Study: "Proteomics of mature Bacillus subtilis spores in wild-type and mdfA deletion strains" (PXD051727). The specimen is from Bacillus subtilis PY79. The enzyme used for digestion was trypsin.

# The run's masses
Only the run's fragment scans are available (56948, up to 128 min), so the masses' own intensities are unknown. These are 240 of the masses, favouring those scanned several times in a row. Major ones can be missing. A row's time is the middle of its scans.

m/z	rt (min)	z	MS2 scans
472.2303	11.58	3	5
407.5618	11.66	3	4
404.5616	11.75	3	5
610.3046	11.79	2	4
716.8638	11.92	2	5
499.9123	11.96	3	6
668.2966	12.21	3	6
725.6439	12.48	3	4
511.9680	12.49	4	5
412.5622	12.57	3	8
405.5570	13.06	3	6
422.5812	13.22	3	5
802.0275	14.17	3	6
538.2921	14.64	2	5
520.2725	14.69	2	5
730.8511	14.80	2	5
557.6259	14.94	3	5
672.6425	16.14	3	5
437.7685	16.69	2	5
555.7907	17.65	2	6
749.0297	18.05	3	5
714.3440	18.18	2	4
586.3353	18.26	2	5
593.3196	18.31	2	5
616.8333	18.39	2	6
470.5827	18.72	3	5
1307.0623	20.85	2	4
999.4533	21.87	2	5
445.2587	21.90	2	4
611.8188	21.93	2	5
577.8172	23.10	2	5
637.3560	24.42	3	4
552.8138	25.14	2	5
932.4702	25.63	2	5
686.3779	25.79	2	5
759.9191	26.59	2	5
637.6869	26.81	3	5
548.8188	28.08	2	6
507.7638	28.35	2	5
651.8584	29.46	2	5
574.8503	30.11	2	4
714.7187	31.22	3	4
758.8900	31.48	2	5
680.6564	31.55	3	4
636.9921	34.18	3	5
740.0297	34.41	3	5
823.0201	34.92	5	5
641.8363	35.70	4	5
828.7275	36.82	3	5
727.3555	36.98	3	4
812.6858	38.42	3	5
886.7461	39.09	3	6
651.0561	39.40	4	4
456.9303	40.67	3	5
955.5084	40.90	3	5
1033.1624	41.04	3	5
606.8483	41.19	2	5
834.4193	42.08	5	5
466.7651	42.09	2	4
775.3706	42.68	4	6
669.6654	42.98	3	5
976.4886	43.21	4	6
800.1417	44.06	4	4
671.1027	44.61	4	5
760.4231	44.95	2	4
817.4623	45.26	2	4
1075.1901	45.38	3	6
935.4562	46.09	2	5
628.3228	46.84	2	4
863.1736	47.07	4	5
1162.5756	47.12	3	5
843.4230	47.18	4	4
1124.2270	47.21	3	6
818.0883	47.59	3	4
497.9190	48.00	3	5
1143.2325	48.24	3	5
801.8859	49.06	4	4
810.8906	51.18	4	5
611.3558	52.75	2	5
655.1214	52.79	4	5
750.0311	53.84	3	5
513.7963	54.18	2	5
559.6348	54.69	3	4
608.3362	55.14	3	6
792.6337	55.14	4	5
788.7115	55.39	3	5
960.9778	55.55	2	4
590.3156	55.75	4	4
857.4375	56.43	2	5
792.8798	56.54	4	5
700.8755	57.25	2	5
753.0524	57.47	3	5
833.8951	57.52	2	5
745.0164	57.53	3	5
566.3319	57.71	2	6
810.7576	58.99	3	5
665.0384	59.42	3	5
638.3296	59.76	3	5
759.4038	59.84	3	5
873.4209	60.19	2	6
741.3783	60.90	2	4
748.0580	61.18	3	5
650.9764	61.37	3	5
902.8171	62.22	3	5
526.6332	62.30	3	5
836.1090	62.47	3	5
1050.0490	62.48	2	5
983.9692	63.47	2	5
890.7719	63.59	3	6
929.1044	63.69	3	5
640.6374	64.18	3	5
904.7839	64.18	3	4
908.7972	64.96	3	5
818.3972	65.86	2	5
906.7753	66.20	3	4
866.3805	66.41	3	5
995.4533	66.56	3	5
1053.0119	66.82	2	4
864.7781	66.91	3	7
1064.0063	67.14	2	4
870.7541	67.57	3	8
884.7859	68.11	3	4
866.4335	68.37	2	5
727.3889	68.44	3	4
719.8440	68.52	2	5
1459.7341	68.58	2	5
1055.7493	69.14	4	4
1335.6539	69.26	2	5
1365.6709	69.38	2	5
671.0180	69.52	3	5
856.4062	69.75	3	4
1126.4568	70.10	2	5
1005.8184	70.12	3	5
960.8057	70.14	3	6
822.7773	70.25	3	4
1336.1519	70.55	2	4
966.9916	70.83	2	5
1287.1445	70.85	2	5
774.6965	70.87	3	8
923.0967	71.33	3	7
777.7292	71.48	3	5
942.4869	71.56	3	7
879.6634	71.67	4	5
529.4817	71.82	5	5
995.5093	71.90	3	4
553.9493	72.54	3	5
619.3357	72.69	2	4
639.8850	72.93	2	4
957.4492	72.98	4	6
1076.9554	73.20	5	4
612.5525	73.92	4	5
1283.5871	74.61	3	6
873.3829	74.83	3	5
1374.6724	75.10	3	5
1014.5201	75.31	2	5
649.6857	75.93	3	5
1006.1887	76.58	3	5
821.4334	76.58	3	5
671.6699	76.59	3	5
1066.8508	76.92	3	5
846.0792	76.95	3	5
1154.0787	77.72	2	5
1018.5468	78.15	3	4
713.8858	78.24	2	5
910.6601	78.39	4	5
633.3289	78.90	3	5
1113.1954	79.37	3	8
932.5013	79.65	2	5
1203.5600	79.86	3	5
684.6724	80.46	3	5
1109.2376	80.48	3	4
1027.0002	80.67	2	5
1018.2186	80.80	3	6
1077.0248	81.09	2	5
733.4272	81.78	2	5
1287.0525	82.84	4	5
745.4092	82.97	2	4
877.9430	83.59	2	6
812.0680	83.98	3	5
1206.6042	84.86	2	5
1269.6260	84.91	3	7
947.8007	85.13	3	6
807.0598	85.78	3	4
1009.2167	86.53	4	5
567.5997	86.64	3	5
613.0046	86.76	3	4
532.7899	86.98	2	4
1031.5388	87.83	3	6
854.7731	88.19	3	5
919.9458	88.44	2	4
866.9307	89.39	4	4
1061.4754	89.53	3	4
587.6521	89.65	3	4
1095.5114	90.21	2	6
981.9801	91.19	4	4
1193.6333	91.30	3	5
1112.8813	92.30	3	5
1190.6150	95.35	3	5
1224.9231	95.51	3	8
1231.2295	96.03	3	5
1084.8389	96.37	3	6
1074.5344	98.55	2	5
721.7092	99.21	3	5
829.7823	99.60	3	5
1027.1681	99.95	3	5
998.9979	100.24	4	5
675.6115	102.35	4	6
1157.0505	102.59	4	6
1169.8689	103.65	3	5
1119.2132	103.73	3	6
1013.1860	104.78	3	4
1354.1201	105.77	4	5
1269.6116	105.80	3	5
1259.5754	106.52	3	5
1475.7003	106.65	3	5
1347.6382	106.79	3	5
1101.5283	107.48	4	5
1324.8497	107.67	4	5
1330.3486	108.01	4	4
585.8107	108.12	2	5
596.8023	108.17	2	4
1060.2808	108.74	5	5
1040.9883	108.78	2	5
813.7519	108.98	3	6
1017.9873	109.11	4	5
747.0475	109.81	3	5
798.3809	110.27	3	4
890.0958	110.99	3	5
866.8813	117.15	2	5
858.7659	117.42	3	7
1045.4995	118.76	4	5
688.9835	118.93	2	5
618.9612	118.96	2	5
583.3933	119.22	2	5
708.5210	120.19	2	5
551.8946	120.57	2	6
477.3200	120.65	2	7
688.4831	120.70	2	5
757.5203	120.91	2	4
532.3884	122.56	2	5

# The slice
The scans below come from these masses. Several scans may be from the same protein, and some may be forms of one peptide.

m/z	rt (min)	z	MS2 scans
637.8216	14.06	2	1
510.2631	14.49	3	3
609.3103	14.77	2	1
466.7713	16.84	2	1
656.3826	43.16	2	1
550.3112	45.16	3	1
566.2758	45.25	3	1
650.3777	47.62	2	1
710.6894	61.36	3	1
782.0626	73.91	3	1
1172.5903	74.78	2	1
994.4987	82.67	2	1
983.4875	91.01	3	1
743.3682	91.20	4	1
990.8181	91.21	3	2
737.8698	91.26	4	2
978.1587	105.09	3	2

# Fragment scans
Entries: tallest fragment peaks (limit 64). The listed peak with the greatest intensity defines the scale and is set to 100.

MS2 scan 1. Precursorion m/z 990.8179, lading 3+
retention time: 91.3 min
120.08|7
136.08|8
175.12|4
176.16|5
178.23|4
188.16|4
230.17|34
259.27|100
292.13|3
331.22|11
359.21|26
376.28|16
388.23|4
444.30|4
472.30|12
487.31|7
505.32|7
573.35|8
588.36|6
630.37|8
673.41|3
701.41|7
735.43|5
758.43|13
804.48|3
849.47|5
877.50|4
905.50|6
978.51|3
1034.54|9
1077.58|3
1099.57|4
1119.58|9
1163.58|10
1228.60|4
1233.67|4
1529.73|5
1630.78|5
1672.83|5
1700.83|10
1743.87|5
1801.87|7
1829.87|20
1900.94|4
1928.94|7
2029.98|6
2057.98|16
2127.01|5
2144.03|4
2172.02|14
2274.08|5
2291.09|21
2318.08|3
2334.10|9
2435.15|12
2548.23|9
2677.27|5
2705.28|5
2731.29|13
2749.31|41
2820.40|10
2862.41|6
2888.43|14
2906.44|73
Sequences that fit:
#1 [TMT6plex]-ELTGAGFEELTTAEEVENFM[Oxidation]EK[TMT6plex] and a sodium ion in place of a proton (+21.982 Da), position not fixed by the fragments (0.90)
Source protein: Bacilliredoxin BrxA (brxA, P54170)
Annotated peaks: 120.08 (immonium F); 230.17 (intact tag); 331.22 (a1); 359.21 (b1); 376.28 (y1); 444.30 (a2); 472.30 (b2); 487.31 (y2-H2O); 505.32 (y2); 573.35 (b3); 588.36 (y3-CH4SO); 630.37 (b4); 673.41 (a5); 701.41 (b5); 735.43 (y4-CH4SO); 758.43 (b6); 849.47 (y5-CH4SO); 877.50 (a7); 905.50 (b7); 978.51 (y6-CH4SO); 1034.54 (b8); 1077.58 (y7-CH4SO); 1672.83 (a14); 1700.83 (b14); 1801.87 (a15); 1829.87 (b15); 1900.94 (a16); 1928.94 (b16); 2029.98 (a17); 2057.98 (b17); 2144.03 (a18); 2172.02 (b18); 2334.10 (y19-CH4SO); 2435.15 (y20-CH4SO); 2548.23 (y21-CH4SO)

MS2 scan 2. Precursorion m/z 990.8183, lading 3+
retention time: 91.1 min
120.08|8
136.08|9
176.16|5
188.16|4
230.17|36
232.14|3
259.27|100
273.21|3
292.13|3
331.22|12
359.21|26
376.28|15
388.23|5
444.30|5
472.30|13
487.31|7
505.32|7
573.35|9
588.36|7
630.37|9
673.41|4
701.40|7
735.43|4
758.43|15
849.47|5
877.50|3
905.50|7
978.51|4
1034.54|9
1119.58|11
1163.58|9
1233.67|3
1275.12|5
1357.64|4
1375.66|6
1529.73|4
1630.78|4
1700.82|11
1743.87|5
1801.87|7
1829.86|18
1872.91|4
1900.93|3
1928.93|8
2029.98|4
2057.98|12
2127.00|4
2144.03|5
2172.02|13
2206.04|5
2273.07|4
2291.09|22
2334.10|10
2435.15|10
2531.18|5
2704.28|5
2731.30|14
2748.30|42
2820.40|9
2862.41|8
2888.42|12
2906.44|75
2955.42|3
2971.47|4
Same precursor as scan 1 and at about the same time. Shared peaks include scan 1's b8, b14, b15, b16, b17, b18, y1 and y2.
Sequences that fit:
#1 [TMT6plex]-ELTGAGFEELTTAEEVENFM[Oxidation]EK[TMT6plex] and a sodium ion in place of a proton (+21.982 Da), position not fixed by the fragments (0.90)
Source protein: Bacilliredoxin BrxA (brxA, P54170)
Annotated peaks: 120.08 (immonium F); 230.17 (intact tag); 331.22 (a1); 359.21 (b1); 376.28 (y1); 444.30 (a2); 472.30 (b2); 487.31 (y2-H2O); 505.32 (y2); 573.35 (b3); 588.36 (y3-CH4SO); 630.37 (b4); 673.41 (a5); 701.40 (b5); 735.43 (y4-CH4SO); 758.43 (b6); 849.47 (y5-CH4SO); 877.50 (a7); 905.50 (b7); 978.51 (y6-CH4SO); 1034.54 (b8); 1700.82 (b14); 1801.87 (a15); 1829.86 (b15); 1872.91 (y14-CH4SO); 1900.93 (a16); 1928.93 (b16); 2029.98 (a17); 2057.98 (b17); 2144.03 (a18); 2172.02 (b18); 2206.04 (y17-CH4SO); 2334.10 (y19-CH4SO); 2435.15 (y20-CH4SO); 2531.18 (b21-CH4SO)

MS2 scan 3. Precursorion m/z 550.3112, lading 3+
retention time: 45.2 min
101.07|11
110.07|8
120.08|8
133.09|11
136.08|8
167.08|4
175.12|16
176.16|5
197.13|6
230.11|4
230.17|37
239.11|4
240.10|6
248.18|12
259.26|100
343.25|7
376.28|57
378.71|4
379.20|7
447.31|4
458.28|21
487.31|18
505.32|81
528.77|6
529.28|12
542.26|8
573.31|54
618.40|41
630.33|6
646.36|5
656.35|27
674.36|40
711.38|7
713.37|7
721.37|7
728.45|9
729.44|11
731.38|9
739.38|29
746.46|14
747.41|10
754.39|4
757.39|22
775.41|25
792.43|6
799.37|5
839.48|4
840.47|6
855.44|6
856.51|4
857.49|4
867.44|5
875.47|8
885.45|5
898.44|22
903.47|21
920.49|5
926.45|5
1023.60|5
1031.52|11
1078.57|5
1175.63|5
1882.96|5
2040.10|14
Sequences that fit:
#1 [TMT6plex]-LDDTTQQIEK[TMT6plex] (0.99)
Source protein: Replication initiation control protein YabA (yabA, P37542)
Annotated peaks: 101.07 (immonium Q); 230.11 (int(TQ)); 230.17 (intact tag); 343.25 (b1); 376.28 (y1); 458.28 (b2); 487.31 (y2-H2O); 505.32 (y2); 573.31 (b3); 618.40 (y3); 646.36 (a4); 656.35 (b4-H2O); 674.36 (b4); 728.45 (y4-H2O); 729.44 (y4-NH3); 746.46 (y4); 747.41 (a5); 757.39 (b5-H2O); 775.41 (b5); 856.51 (y5-H2O); 857.49 (y5-NH3); 875.47 (a6); 885.45 (b6-H2O); 903.47 (b6); 1031.52 (b7)

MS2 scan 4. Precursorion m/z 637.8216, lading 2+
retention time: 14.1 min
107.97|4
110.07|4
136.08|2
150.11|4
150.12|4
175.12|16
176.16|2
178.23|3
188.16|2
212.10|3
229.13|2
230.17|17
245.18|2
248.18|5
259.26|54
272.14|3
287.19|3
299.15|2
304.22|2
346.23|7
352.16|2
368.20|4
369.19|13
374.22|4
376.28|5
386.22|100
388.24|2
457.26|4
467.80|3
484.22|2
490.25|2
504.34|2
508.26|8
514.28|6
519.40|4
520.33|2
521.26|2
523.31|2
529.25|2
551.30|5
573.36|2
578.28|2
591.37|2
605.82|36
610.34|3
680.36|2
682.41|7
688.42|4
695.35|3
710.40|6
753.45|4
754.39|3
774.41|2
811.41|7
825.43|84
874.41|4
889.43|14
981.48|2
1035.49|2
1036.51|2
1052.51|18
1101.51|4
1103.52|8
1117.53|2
Sequences that fit:
#1 [TMT6plex]-GSM[Oxidation]GPVDPNR (0.99)
Source protein: Large ribosomal subunit protein uL3 (rplC, P42920)
Annotated peaks: 175.12 (y1); 230.17 (intact tag); 272.14 (y2-NH3); 287.19 (b1); 346.23 (a2); 368.20 (y3-H2O); 369.19 (y3-NH3); 374.22 (b2); 386.22 (y3); 457.26 (b3-CH4SO); 484.22 (y4-NH3); 514.28 (b4-CH4SO); 521.26 (b3); 578.28 (b4); 605.82 (p-CH4SO(2+)); 710.40 (b6-CH4SO); 754.39 (y7); 774.41 (b6); 825.43 (b7-CH4SO); 889.43 (b7)

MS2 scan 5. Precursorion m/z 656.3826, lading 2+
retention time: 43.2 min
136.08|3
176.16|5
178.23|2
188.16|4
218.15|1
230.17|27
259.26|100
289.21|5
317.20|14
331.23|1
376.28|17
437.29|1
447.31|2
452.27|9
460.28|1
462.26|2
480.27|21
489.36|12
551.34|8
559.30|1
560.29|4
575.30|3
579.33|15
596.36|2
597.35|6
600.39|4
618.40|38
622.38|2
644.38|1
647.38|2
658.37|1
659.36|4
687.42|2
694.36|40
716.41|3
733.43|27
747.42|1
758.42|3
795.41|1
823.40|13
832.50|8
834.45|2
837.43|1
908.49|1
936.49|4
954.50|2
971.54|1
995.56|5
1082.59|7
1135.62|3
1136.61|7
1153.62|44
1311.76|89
Sequences that fit:
#1 [TMT6plex]-SYVEEVK[TMT6plex] (0.95)
Source protein: Peptide synthetase (O69146)
Annotated peaks: 136.08 (immonium Y); 230.17 (intact tag); 289.21 (a1); 317.20 (b1); 376.28 (y1); 452.27 (a2); 462.26 (b2-H2O); 480.27 (b2); 551.34 (a3); 579.33 (b3); 647.38 (p-H2O(2+)); 716.41 (y4-NH3); 733.43 (y4); 832.50 (y5); 837.43 (b5); 908.49 (a6); 936.49 (b6); 995.56 (y6); 1311.76 (p)

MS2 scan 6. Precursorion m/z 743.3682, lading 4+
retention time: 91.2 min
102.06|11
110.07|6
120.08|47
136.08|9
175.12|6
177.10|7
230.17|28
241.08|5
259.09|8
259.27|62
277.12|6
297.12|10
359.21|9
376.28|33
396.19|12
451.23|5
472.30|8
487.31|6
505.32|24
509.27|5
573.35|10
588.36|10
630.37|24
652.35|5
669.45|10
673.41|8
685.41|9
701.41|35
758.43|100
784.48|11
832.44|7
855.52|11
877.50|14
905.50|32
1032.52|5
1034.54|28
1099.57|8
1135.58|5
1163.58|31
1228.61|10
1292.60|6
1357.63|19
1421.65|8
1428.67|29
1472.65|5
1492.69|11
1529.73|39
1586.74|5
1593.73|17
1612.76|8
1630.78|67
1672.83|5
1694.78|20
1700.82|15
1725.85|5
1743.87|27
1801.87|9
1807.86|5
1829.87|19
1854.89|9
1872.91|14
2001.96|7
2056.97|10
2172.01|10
The same neutral mass as scan 2, in a different charge state and at about the same time. A modification may sit on another residue here, which would move the fragments between the two sites. Recurring here: scan 2's b4, b5, b6, b7, b8, b18, y1 and y2.
Sequences that fit:
#1 [TMT6plex]-ELTGAGFEELTTAEEVENFM[Oxidation]EK[TMT6plex] with a sodium ion in place of a proton (+21.982 Da); the site is not settled (0.90)
Source protein: Bacilliredoxin BrxA (brxA, P54170)
Annotated peaks: 102.06 (immonium E); 120.08 (immonium F); 230.17 (intact tag); 241.08 (int(EE-H2O)); 259.09 (int(EE)); 277.12 (int(FE)); 359.21 (b1); 376.28 (y1); 472.30 (b2); 487.31 (y2-H2O); 505.32 (y2); 573.35 (b3); 588.36 (y3-CH4SO); 630.37 (b4); 652.35 (y3); 673.41 (a5); 701.41 (b5); 758.43 (b6); 877.50 (a7); 905.50 (b7); 1034.54 (b8); 1099.57 (y7-CH4SO); 1135.58 (a9); 1163.58 (b9); 1228.61 (y8-CH4SO); 1292.60 (y8); 1421.65 (y9); 1492.69 (y10); 1529.73 (y11-CH4SO); 1593.73 (y11); 1630.78 (y12-CH4SO); 1694.78 (y12); 1743.87 (y13-CH4SO); 1872.91 (y14-CH4SO); 2001.96 (y15-CH4SO); 2172.01 (b18)

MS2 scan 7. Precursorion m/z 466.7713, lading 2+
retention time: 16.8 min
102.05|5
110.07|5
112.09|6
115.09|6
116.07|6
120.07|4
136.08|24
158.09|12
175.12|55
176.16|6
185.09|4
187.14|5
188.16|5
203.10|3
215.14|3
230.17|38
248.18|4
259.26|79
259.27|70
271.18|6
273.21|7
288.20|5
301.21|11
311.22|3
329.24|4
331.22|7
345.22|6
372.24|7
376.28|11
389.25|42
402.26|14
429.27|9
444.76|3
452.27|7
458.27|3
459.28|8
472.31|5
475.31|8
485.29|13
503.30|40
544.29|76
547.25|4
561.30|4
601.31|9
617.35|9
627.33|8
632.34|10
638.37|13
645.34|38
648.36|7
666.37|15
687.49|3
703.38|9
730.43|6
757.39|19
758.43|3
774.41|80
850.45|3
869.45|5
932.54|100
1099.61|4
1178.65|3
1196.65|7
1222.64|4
Sequences that fit:
#1 [TMT6plex]-AAGDTLR (0.99)
Source protein: Sec-independent protein translocase protein TatAy (tatAy, O05522)
Annotated peaks: 112.09 (immonium R-NH3); 158.09 (y1-NH3); 175.12 (y1); 230.17 (intact tag); 271.18 (y2-NH3); 273.21 (a1); 288.20 (y2); 301.21 (b1); 372.24 (b2); 389.25 (y3); 429.27 (b3); 544.29 (b4); 561.30 (y5); 617.35 (a5); 627.33 (b5-H2O); 632.34 (y6); 645.34 (b5); 730.43 (a6); 758.43 (b6); 932.54 (p)

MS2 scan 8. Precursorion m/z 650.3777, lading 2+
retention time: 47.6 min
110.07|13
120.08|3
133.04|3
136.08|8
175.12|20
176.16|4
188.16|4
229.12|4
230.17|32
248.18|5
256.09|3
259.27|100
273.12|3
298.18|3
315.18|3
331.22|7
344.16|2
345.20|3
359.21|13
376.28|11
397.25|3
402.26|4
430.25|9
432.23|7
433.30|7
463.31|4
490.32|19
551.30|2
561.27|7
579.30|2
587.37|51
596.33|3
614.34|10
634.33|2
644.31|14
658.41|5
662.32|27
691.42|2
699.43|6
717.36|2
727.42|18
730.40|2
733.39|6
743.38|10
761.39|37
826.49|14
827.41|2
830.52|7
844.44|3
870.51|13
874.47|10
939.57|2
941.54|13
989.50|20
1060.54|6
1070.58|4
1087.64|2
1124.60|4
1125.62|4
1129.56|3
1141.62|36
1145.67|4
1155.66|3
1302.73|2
Sequences that fit:
#1 [TMT6plex]-EAPSIVIADR (0.99)
Source protein: UDP-glucose 6-dehydrogenase YwqF (ywqF, P96718)
Annotated peaks: 175.12 (y1); 230.17 (intact tag); 273.12 (y2-NH3); 298.18 (int(PSI)); 331.22 (a1); 344.16 (y3-NH3); 359.21 (b1); 397.25 (int(PSIV)); 402.26 (a2); 430.25 (b2); 596.33 (b4-H2O); 614.34 (b4); 699.43 (a5); 727.42 (b5); 826.49 (b6); 870.51 (y8); 939.57 (b7); 941.54 (y9)

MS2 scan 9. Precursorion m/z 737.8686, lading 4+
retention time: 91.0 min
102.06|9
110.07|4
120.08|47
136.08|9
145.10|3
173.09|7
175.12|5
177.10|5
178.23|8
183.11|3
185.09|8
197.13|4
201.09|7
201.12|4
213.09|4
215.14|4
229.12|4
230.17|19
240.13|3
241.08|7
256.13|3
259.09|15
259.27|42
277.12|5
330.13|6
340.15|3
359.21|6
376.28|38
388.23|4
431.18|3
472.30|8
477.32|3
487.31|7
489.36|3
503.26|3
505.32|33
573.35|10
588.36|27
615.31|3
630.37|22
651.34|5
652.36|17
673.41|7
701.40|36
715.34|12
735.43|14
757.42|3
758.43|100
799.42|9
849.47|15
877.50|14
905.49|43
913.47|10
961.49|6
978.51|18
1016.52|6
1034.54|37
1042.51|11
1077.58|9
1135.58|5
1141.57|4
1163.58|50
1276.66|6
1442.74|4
Compared with scan 1, this peptide measures about 21.99 Da lighter. The peaks in common include that scan's b3, b4, b5, b6, b7, b8, y1 and y2.
Sequences that fit:
#1 [TMT6plex]-ELTGAGFEELTTAEEVENFM[Oxidation]EK[TMT6plex] (0.99)
Source protein: Bacilliredoxin BrxA (brxA, P54170)
Annotated peaks: 102.06 (immonium E); 120.08 (immonium F); 145.10 (int(TA-CO)); 173.09 (int(TA)); 197.13 (int(LT-H2O)); 201.09 (int(AE)); 201.12 (int(EV-CO)); 215.14 (int(LT)); 229.12 (int(EV)); 230.17 (intact tag); 241.08 (int(EE-H2O)); 259.09 (int(EE)); 277.12 (int(FE)); 330.13 (int(AEE)); 359.21 (b1); 376.28 (y1); 431.18 (int(TAEE)); 472.30 (b2); 487.31 (y2-H2O); 505.32 (y2); 573.35 (b3); 588.36 (y3-CH4SO); 630.37 (b4); 652.36 (y3); 673.41 (a5); 701.40 (b5); 735.43 (y4-CH4SO); 758.43 (b6); 799.42 (y4); 849.47 (y5-CH4SO); 877.50 (a7); 905.49 (b7); 913.47 (y5); 978.51 (y6-CH4SO); 1016.52 (b8-H2O); 1034.54 (b8); 1042.51 (y6); 1077.58 (y7-CH4SO); 1135.58 (a9); 1141.57 (y7); 1163.58 (b9); 1276.66 (b10)

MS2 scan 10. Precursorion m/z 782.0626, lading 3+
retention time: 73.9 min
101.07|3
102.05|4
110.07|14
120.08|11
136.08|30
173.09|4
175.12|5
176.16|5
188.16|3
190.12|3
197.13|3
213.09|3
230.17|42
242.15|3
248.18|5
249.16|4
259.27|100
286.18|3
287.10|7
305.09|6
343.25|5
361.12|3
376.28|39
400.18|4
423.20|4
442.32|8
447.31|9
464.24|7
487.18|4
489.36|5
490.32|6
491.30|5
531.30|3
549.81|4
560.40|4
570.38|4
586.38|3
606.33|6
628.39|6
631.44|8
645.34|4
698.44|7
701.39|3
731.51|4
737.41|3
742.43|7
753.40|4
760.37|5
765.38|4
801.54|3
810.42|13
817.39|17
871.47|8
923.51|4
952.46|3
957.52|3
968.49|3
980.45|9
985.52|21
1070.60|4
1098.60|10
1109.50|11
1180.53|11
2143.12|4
Sequences that fit:
#1 [TMT6plex]-TAENDGYEAIQLGFDDK[TMT6plex] (0.99)
Source protein: Large ribosomal subunit protein uL3 (rplC, P42920)
Annotated peaks: 101.07 (immonium Q); 102.05 (immonium E); 120.08 (immonium F); 136.08 (immonium Y); 230.17 (intact tag); 287.10 (int(NDG)); 376.28 (y1); 491.30 (y2); 531.30 (b3); 606.33 (y3); 645.34 (b4); 753.40 (y4); 760.37 (b5); 810.42 (y5); 817.39 (b6); 923.51 (y6); 952.46 (a7); 980.45 (b7); 1109.50 (b8); 1180.53 (b9)

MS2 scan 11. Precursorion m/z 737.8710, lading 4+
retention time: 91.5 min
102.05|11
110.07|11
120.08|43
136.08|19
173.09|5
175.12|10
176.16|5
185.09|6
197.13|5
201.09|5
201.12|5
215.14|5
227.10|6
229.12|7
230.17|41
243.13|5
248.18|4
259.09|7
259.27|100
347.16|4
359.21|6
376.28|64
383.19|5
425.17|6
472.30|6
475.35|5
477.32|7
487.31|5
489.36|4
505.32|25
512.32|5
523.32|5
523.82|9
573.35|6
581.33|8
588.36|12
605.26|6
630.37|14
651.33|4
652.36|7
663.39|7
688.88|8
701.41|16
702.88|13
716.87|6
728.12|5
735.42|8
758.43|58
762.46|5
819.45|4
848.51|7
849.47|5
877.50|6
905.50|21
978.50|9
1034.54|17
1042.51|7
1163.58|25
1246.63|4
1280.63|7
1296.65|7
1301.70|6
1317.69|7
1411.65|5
The same precursor as scan 9 and at about the same time. Shared peaks include scan 9's b6, b7, b8, b9, y1, y2, y3 and y6.
Sequences that fit:
#1 [TMT6plex]-ELTGAGFEELTTAEEVENFM[Oxidation]EK[TMT6plex] (0.99)
Source protein: Bacilliredoxin BrxA (brxA, P54170)
Annotated peaks: 102.05 (immonium E); 120.08 (immonium F); 173.09 (int(TA)); 197.13 (int(LT-H2O)); 201.09 (int(AE)); 201.12 (int(EV-CO)); 215.14 (int(LT)); 229.12 (int(EV)); 230.17 (intact tag); 243.13 (int(EL)); 259.09 (int(EE)); 359.21 (b1); 376.28 (y1); 472.30 (b2); 487.31 (y2-H2O); 505.32 (y2); 573.35 (b3); 588.36 (y3-CH4SO); 630.37 (b4); 652.36 (y3); 701.41 (b5); 735.42 (y4-CH4SO); 758.43 (b6); 849.47 (y5-CH4SO); 877.50 (a7); 905.50 (b7); 1034.54 (b8); 1042.51 (y6); 1163.58 (b9)

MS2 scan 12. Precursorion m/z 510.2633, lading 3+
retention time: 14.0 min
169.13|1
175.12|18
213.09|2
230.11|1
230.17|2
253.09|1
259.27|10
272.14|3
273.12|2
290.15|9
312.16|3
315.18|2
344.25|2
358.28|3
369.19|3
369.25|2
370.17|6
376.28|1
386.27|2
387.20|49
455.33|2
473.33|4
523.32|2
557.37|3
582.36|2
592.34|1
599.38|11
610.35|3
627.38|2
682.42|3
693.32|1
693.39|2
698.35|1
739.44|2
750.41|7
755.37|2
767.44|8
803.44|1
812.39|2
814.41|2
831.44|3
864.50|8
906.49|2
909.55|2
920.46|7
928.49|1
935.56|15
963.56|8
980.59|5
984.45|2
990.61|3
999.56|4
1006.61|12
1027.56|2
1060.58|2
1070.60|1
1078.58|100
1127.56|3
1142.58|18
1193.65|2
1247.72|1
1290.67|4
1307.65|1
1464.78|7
Sequences that fit:
#1 [TMT6plex]-RPGSM[Oxidation]GPVDPN[Deamidated]R (0.99)
Source protein: Large ribosomal subunit protein uL3 (rplC, P42920)
Annotated peaks: 175.12 (y1); 230.17 (intact tag); 272.14 (y2-H2O); 273.12 (y2-NH3); 290.15 (y2); 312.16 (int(PVD)); 358.28 (a1); 369.19 (y7-H2O(2+)); 370.17 (y3-NH3); 386.27 (b1); 387.20 (y3); 455.33 (a2); 523.32 (b3-NH3); 599.38 (a4); 610.35 (b4-NH3); 627.38 (b4); 698.35 (y6); 755.37 (y7); 767.44 (b6-CH4SO); 803.44 (a6); 814.41 (b6-NH3); 831.44 (b6); 864.50 (b7-CH4SO); 928.49 (b7); 963.56 (b8-CH4SO); 999.56 (a8); 1027.56 (b8); 1078.58 (b9-CH4SO); 1142.58 (b9); 1290.67 (b11-CH4SO)

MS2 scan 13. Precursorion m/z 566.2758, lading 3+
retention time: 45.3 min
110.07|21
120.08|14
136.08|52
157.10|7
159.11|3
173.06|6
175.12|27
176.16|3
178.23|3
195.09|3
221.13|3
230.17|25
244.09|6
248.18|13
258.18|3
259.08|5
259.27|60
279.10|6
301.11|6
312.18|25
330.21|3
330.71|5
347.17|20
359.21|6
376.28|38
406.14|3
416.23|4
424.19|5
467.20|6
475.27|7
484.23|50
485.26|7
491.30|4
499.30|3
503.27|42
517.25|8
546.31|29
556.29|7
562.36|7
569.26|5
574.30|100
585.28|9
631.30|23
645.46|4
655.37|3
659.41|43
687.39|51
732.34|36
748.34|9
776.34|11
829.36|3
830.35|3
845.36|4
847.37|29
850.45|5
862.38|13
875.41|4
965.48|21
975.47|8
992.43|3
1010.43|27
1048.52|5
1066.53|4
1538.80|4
Sequences that fit:
#1 [TMT6plex]-EGSAIYDTFHGDR (0.99)
Source protein: UDP-glucose 6-dehydrogenase YwqF (ywqF, P96718)
Annotated peaks: 110.07 (immonium H); 120.08 (immonium F); 136.08 (immonium Y); 173.06 (int(GD)); 175.12 (y1); 195.09 (int(HG)); 230.17 (intact tag); 279.10 (int(YD)); 347.17 (y3); 359.21 (b1); 416.23 (b2); 424.19 (y7(2+)); 467.20 (y4-NH3); 475.27 (a3); 484.23 (y4); 485.26 (b3-H2O); 503.27 (b3); 546.31 (a4); 556.29 (b4-H2O); 574.30 (b4); 631.30 (y5); 687.39 (b5); 732.34 (y6); 829.36 (y7-H2O); 830.35 (y7-NH3); 847.37 (y7); 850.45 (b6); 965.48 (b7); 992.43 (y8-H2O); 1010.43 (y8); 1048.52 (b8-H2O); 1066.53 (b8)

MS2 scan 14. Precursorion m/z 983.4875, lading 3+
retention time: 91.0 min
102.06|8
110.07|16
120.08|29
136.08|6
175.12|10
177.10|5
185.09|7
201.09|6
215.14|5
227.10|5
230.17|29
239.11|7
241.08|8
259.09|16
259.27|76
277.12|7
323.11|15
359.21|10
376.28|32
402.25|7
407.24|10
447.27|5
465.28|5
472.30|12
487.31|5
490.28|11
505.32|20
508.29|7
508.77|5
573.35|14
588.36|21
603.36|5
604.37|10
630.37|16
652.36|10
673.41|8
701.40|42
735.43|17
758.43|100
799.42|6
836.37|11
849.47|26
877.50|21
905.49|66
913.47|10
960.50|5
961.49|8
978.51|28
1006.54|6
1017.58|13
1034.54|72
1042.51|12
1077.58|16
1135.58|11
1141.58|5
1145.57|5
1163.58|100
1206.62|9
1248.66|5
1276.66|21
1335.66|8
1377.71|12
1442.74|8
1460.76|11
Same neutral mass as scan 9, in a different charge state and at about the same time. The peaks in common include that scan's b10, y1, y2, y3, y4, y5, y6 and y7.
Sequences that fit:
#1 [TMT6plex]-ELTGAGFEELTTAEEVENFM[Oxidation]EK[TMT6plex] (0.99)
Source protein: Bacilliredoxin BrxA (brxA, P54170)
Annotated peaks: 102.06 (immonium E); 120.08 (immonium F); 201.09 (int(AE)); 215.14 (int(LT)); 230.17 (intact tag); 241.08 (int(EE-H2O)); 259.09 (int(EE)); 277.12 (int(FE)); 359.21 (b1); 376.28 (y1); 472.30 (b2); 487.31 (y2-H2O); 505.32 (y2); 573.35 (b3); 588.36 (y3-CH4SO); 630.37 (b4); 652.36 (y3); 673.41 (a5); 701.40 (b5); 735.43 (y4-CH4SO); 758.43 (b6); 799.42 (y4); 849.47 (y5-CH4SO); 877.50 (a7); 905.49 (b7); 913.47 (y5); 978.51 (y6-CH4SO); 1006.54 (a8); 1034.54 (b8); 1042.51 (y6); 1077.58 (y7-CH4SO); 1135.58 (a9); 1141.58 (y7); 1145.57 (b9-H2O); 1163.58 (b9); 1206.62 (y8-CH4SO); 1276.66 (b10); 1335.66 (y9-CH4SO); 1377.71 (b11); 1460.76 (b12-H2O)

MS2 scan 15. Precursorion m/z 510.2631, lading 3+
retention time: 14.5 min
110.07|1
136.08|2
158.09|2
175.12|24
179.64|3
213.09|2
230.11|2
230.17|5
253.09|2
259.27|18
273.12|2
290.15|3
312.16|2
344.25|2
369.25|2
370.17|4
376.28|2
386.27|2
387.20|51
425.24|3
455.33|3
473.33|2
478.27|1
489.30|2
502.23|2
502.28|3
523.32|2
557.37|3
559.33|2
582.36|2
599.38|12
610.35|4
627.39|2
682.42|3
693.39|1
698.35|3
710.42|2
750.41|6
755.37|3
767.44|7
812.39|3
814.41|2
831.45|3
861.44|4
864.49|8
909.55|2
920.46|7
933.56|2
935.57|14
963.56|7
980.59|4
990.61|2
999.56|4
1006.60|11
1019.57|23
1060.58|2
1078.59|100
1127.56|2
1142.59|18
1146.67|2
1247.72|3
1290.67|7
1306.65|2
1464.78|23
The same precursor as scan 12. The peaks in common include that scan's b1, b4, b9, y1, y2, y3, y6 and y7.
Sequences that fit:
#1 [TMT6plex]-RPGSM[Oxidation]GPVDPN[Deamidated]R (0.99)
Source protein: Large ribosomal subunit protein uL3 (rplC, P42920)
Annotated peaks: 158.09 (y1-NH3); 175.12 (y1); 230.17 (intact tag); 273.12 (y2-NH3); 290.15 (y2); 312.16 (int(PVD)); 370.17 (y3-NH3); 386.27 (b1); 387.20 (y3); 455.33 (a2); 502.23 (y4); 523.32 (b3-NH3); 599.38 (a4); 610.35 (b4-NH3); 627.39 (b4); 698.35 (y6); 710.42 (b5-CH4SO); 755.37 (y7); 767.44 (b6-CH4SO); 814.41 (b6-NH3); 864.49 (b7-CH4SO); 963.56 (b8-CH4SO); 1078.59 (b9-CH4SO); 1142.59 (b9); 1290.67 (b11-CH4SO)

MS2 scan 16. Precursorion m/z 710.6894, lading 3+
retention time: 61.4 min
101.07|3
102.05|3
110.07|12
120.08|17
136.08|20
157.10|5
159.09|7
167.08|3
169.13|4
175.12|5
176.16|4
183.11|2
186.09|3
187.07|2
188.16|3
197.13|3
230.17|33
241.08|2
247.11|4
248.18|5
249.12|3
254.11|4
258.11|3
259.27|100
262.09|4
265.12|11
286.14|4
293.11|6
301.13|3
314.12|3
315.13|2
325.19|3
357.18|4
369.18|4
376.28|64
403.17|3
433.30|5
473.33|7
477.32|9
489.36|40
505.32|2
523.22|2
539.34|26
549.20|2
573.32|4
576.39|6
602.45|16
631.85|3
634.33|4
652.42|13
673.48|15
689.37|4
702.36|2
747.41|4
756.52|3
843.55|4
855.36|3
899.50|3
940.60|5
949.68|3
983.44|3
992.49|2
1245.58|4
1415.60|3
Sequences that fit:
#1 EYFTGQEPSSPSM[Oxidation]ALLK[TMT6plex] (0.80)
#2 something unlisted (0.20)
Source protein: Bacilliredoxin BrxA (brxA, P54170), if the peptide is right
Annotated peaks: 101.07 (immonium Q); 102.05 (a1); 120.08 (immonium F); 136.08 (immonium Y); 230.17 (intact tag); 265.12 (a2); 293.11 (b2); 315.13 (int(GQE)); 369.18 (int(PSSP)); 376.28 (y1); 403.17 (int(PSM[Oxidation]A)); 489.36 (y2); 523.22 (b4-H2O); 602.45 (y3); 673.48 (y4); 756.52 (y5-CH4SO); 843.55 (y6-CH4SO); 855.36 (b7); 940.60 (y7-CH4SO); 992.49 (y16-NH3(2+))

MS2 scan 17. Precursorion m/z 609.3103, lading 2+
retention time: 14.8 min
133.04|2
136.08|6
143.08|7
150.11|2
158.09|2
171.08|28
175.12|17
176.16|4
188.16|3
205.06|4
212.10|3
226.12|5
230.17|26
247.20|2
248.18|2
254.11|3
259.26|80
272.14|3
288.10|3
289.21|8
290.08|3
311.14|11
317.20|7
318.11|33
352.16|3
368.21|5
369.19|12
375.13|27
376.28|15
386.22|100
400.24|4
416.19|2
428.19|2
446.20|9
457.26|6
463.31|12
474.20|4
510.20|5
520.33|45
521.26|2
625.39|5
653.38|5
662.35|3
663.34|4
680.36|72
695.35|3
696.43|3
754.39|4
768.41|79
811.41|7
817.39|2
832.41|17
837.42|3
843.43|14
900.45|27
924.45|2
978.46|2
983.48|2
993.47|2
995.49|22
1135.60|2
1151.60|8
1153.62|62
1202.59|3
Compared with scan 4, this peptide measures about 57.02 Da lighter. Recurring here: that scan's y1, y3 and y7. Shifted by that mass: that scan's b2 to 317.20 (b1 here), b4 to 521.26 (b3 here), b7 to 832.41 (b6 here).
Sequences that fit:
#1 [TMT6plex]-SM[Oxidation]GPVDPNR (0.99)
Source protein: Large ribosomal subunit protein uL3 (rplC, P42920)
Annotated peaks: 158.09 (y1-NH3); 175.12 (y1); 230.17 (intact tag); 272.14 (y2-NH3); 289.21 (a1); 317.20 (b1); 368.21 (y3-H2O); 369.19 (y3-NH3); 386.22 (y3); 400.24 (b2-CH4SO); 457.26 (b3-CH4SO); 521.26 (b3); 653.38 (b5-CH4SO); 754.39 (y7); 768.41 (b6-CH4SO); 832.41 (b6); 837.42 (y8-CH4SO)

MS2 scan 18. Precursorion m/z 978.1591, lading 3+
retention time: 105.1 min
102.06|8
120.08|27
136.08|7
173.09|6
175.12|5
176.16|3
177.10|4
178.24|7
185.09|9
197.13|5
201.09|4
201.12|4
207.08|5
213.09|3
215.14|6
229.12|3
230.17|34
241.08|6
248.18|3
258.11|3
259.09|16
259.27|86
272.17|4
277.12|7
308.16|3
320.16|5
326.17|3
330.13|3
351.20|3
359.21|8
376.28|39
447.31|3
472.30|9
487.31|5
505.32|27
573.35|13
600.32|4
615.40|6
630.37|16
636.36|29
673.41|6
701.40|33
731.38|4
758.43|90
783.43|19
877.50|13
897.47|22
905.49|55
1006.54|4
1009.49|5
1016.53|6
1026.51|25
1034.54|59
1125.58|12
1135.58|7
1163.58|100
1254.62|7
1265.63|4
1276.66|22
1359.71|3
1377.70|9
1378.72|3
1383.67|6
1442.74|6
Compared with scan 14, this peptide measures about 15.99 Da lighter. Recurring here: scan 14's b5, b6, b7, b8, b9, b10, y1 and y2. Moved by the same mass: scan 14's y3 to 636.36, y4 to 783.43, y5 to 897.47, y6 to 1026.51, y7 to 1125.58.
Sequences that fit:
#1 [TMT6plex]-ELTGAGFEELTTAEEVENFMEK[TMT6plex] (0.99)
Source protein: Bacilliredoxin BrxA (brxA, P54170)
Annotated peaks: 102.06 (immonium E); 120.08 (immonium F); 173.09 (int(TA)); 197.13 (int(LT-H2O)); 201.09 (int(AE)); 201.12 (int(EV-CO)); 215.14 (int(LT)); 229.12 (int(EV)); 230.17 (intact tag); 241.08 (int(EE-H2O)); 259.09 (int(EE)); 277.12 (int(FE)); 330.13 (int(AEE)); 359.21 (b1); 376.28 (y1); 472.30 (b2); 487.31 (y2-H2O); 505.32 (y2); 573.35 (b3); 630.37 (b4); 636.36 (y3); 673.41 (a5); 701.40 (b5); 758.43 (b6); 783.43 (y4); 877.50 (a7); 897.47 (y5); 905.49 (b7); 1006.54 (a8); 1009.49 (y6-NH3); 1016.53 (b8-H2O); 1026.51 (y6); 1034.54 (b8); 1125.58 (y7); 1135.58 (a9); 1163.58 (b9); 1254.62 (y8); 1276.66 (b10); 1359.71 (b11-H2O); 1383.67 (y9)

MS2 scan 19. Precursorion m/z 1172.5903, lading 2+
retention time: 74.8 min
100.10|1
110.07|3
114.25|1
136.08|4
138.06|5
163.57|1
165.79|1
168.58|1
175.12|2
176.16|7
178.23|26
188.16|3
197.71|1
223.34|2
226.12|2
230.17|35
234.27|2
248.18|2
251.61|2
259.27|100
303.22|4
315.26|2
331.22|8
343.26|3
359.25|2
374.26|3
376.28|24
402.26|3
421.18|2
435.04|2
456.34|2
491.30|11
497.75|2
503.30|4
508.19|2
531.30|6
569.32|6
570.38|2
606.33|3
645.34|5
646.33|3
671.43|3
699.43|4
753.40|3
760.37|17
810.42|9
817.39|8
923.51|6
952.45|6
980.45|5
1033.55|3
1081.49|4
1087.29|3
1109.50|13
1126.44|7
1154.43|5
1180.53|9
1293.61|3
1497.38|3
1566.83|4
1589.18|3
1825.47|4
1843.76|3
Same neutral mass as scan 10, in a different charge state. Recurring here: that scan's b8, b9, y1, y2, y3, y4, y5 and y6.
Sequences that fit:
#1 [TMT6plex]-TAENDGYEAIQLGFDDK[TMT6plex] (0.99)
Source protein: Large ribosomal subunit protein uL3 (rplC, P42920)
Annotated peaks: 136.08 (immonium Y); 230.17 (intact tag); 303.22 (a1); 331.22 (b1); 359.25 (y1-NH3); 374.26 (a2); 376.28 (y1); 402.26 (b2); 421.18 (int(GYEA)); 491.30 (y2); 503.30 (a3); 531.30 (b3); 606.33 (y3); 645.34 (b4); 753.40 (y4); 760.37 (b5); 810.42 (y5); 817.39 (b6); 923.51 (y6); 952.45 (a7); 980.45 (b7); 1033.55 (y7-H2O); 1081.49 (a8); 1109.50 (b8); 1180.53 (b9); 1293.61 (b10)

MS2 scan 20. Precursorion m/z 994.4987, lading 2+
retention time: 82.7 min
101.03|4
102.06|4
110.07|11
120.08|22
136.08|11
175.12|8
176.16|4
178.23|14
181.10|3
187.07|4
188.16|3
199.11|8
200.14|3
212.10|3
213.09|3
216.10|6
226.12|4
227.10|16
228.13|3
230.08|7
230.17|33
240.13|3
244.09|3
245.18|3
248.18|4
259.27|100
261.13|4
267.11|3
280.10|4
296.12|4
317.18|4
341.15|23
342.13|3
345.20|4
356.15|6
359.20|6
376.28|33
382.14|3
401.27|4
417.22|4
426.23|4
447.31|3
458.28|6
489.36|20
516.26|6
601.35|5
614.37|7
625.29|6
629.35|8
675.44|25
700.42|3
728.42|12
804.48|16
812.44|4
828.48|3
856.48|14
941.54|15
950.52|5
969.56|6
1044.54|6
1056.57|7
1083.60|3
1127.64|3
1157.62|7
Sequences that fit: no confident match

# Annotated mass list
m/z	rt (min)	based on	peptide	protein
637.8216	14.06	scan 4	[TMT6plex]-GSM[Oxidation]GPVDPNR	rplC
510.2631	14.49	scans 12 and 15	[TMT6plex]-RPGSM[Oxidation]GPVDPN[Deamidated]R	rplC
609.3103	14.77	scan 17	[TMT6plex]-SM[Oxidation]GPVDPNR	rplC
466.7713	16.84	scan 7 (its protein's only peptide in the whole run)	[TMT6plex]-AAGDTLR	tatAy (rests on one peptide)
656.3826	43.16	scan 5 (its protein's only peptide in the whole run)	[TMT6plex]-SYVEEVK[TMT6plex]	Peptide synthetase (O69146) (rests on one peptide)
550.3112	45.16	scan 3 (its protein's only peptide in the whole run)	[TMT6plex]-LDDTTQQIEK[TMT6plex]	yabA (rests on one peptide)
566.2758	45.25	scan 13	[TMT6plex]-EGSAIYDTFHGDR	ywqF
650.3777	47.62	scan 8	[TMT6plex]-EAPSIVIADR	ywqF
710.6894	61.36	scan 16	EYFTGQEPSSPSM[Oxidation]ALLK[TMT6plex] (uncertain)	brxA, if the peptide is right
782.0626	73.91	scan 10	[TMT6plex]-TAENDGYEAIQLGFDDK[TMT6plex]	rplC
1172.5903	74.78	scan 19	[TMT6plex]-TAENDGYEAIQLGFDDK[TMT6plex]	rplC
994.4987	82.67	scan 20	unlabelled	-
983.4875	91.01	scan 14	[TMT6plex]-ELTGAGFEELTTAEEVENFM[Oxidation]EK[TMT6plex]	brxA
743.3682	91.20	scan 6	[TMT6plex]-ELTGAGFEELTTAEEVENFM[Oxidation]EK[TMT6plex] with a sodium ion in place of a proton (+21.982 Da); the site is not settled	brxA
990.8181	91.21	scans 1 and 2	[TMT6plex]-ELTGAGFEELTTAEEVENFM[Oxidation]EK[TMT6plex] + a sodium ion in place of a proton (+21.982 Da) (site open)	brxA
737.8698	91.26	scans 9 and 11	[TMT6plex]-ELTGAGFEELTTAEEVENFM[Oxidation]EK[TMT6plex]	brxA
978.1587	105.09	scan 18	[TMT6plex]-ELTGAGFEELTTAEEVENFMEK[TMT6plex]	brxA

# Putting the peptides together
- Scans 4, 10, 12, 15, 17 and 19: 4 peptides of Large ribosomal subunit protein uL3 (rplC, P42920). These scans cover residues 40-56 and 142-153 of its 209 residues.
- Scans 8 and 13: 2 peptides of UDP-glucose 6-dehydrogenase YwqF (ywqF, P96718). These scans cover residues 155-167 and 328-337 of its 440 residues.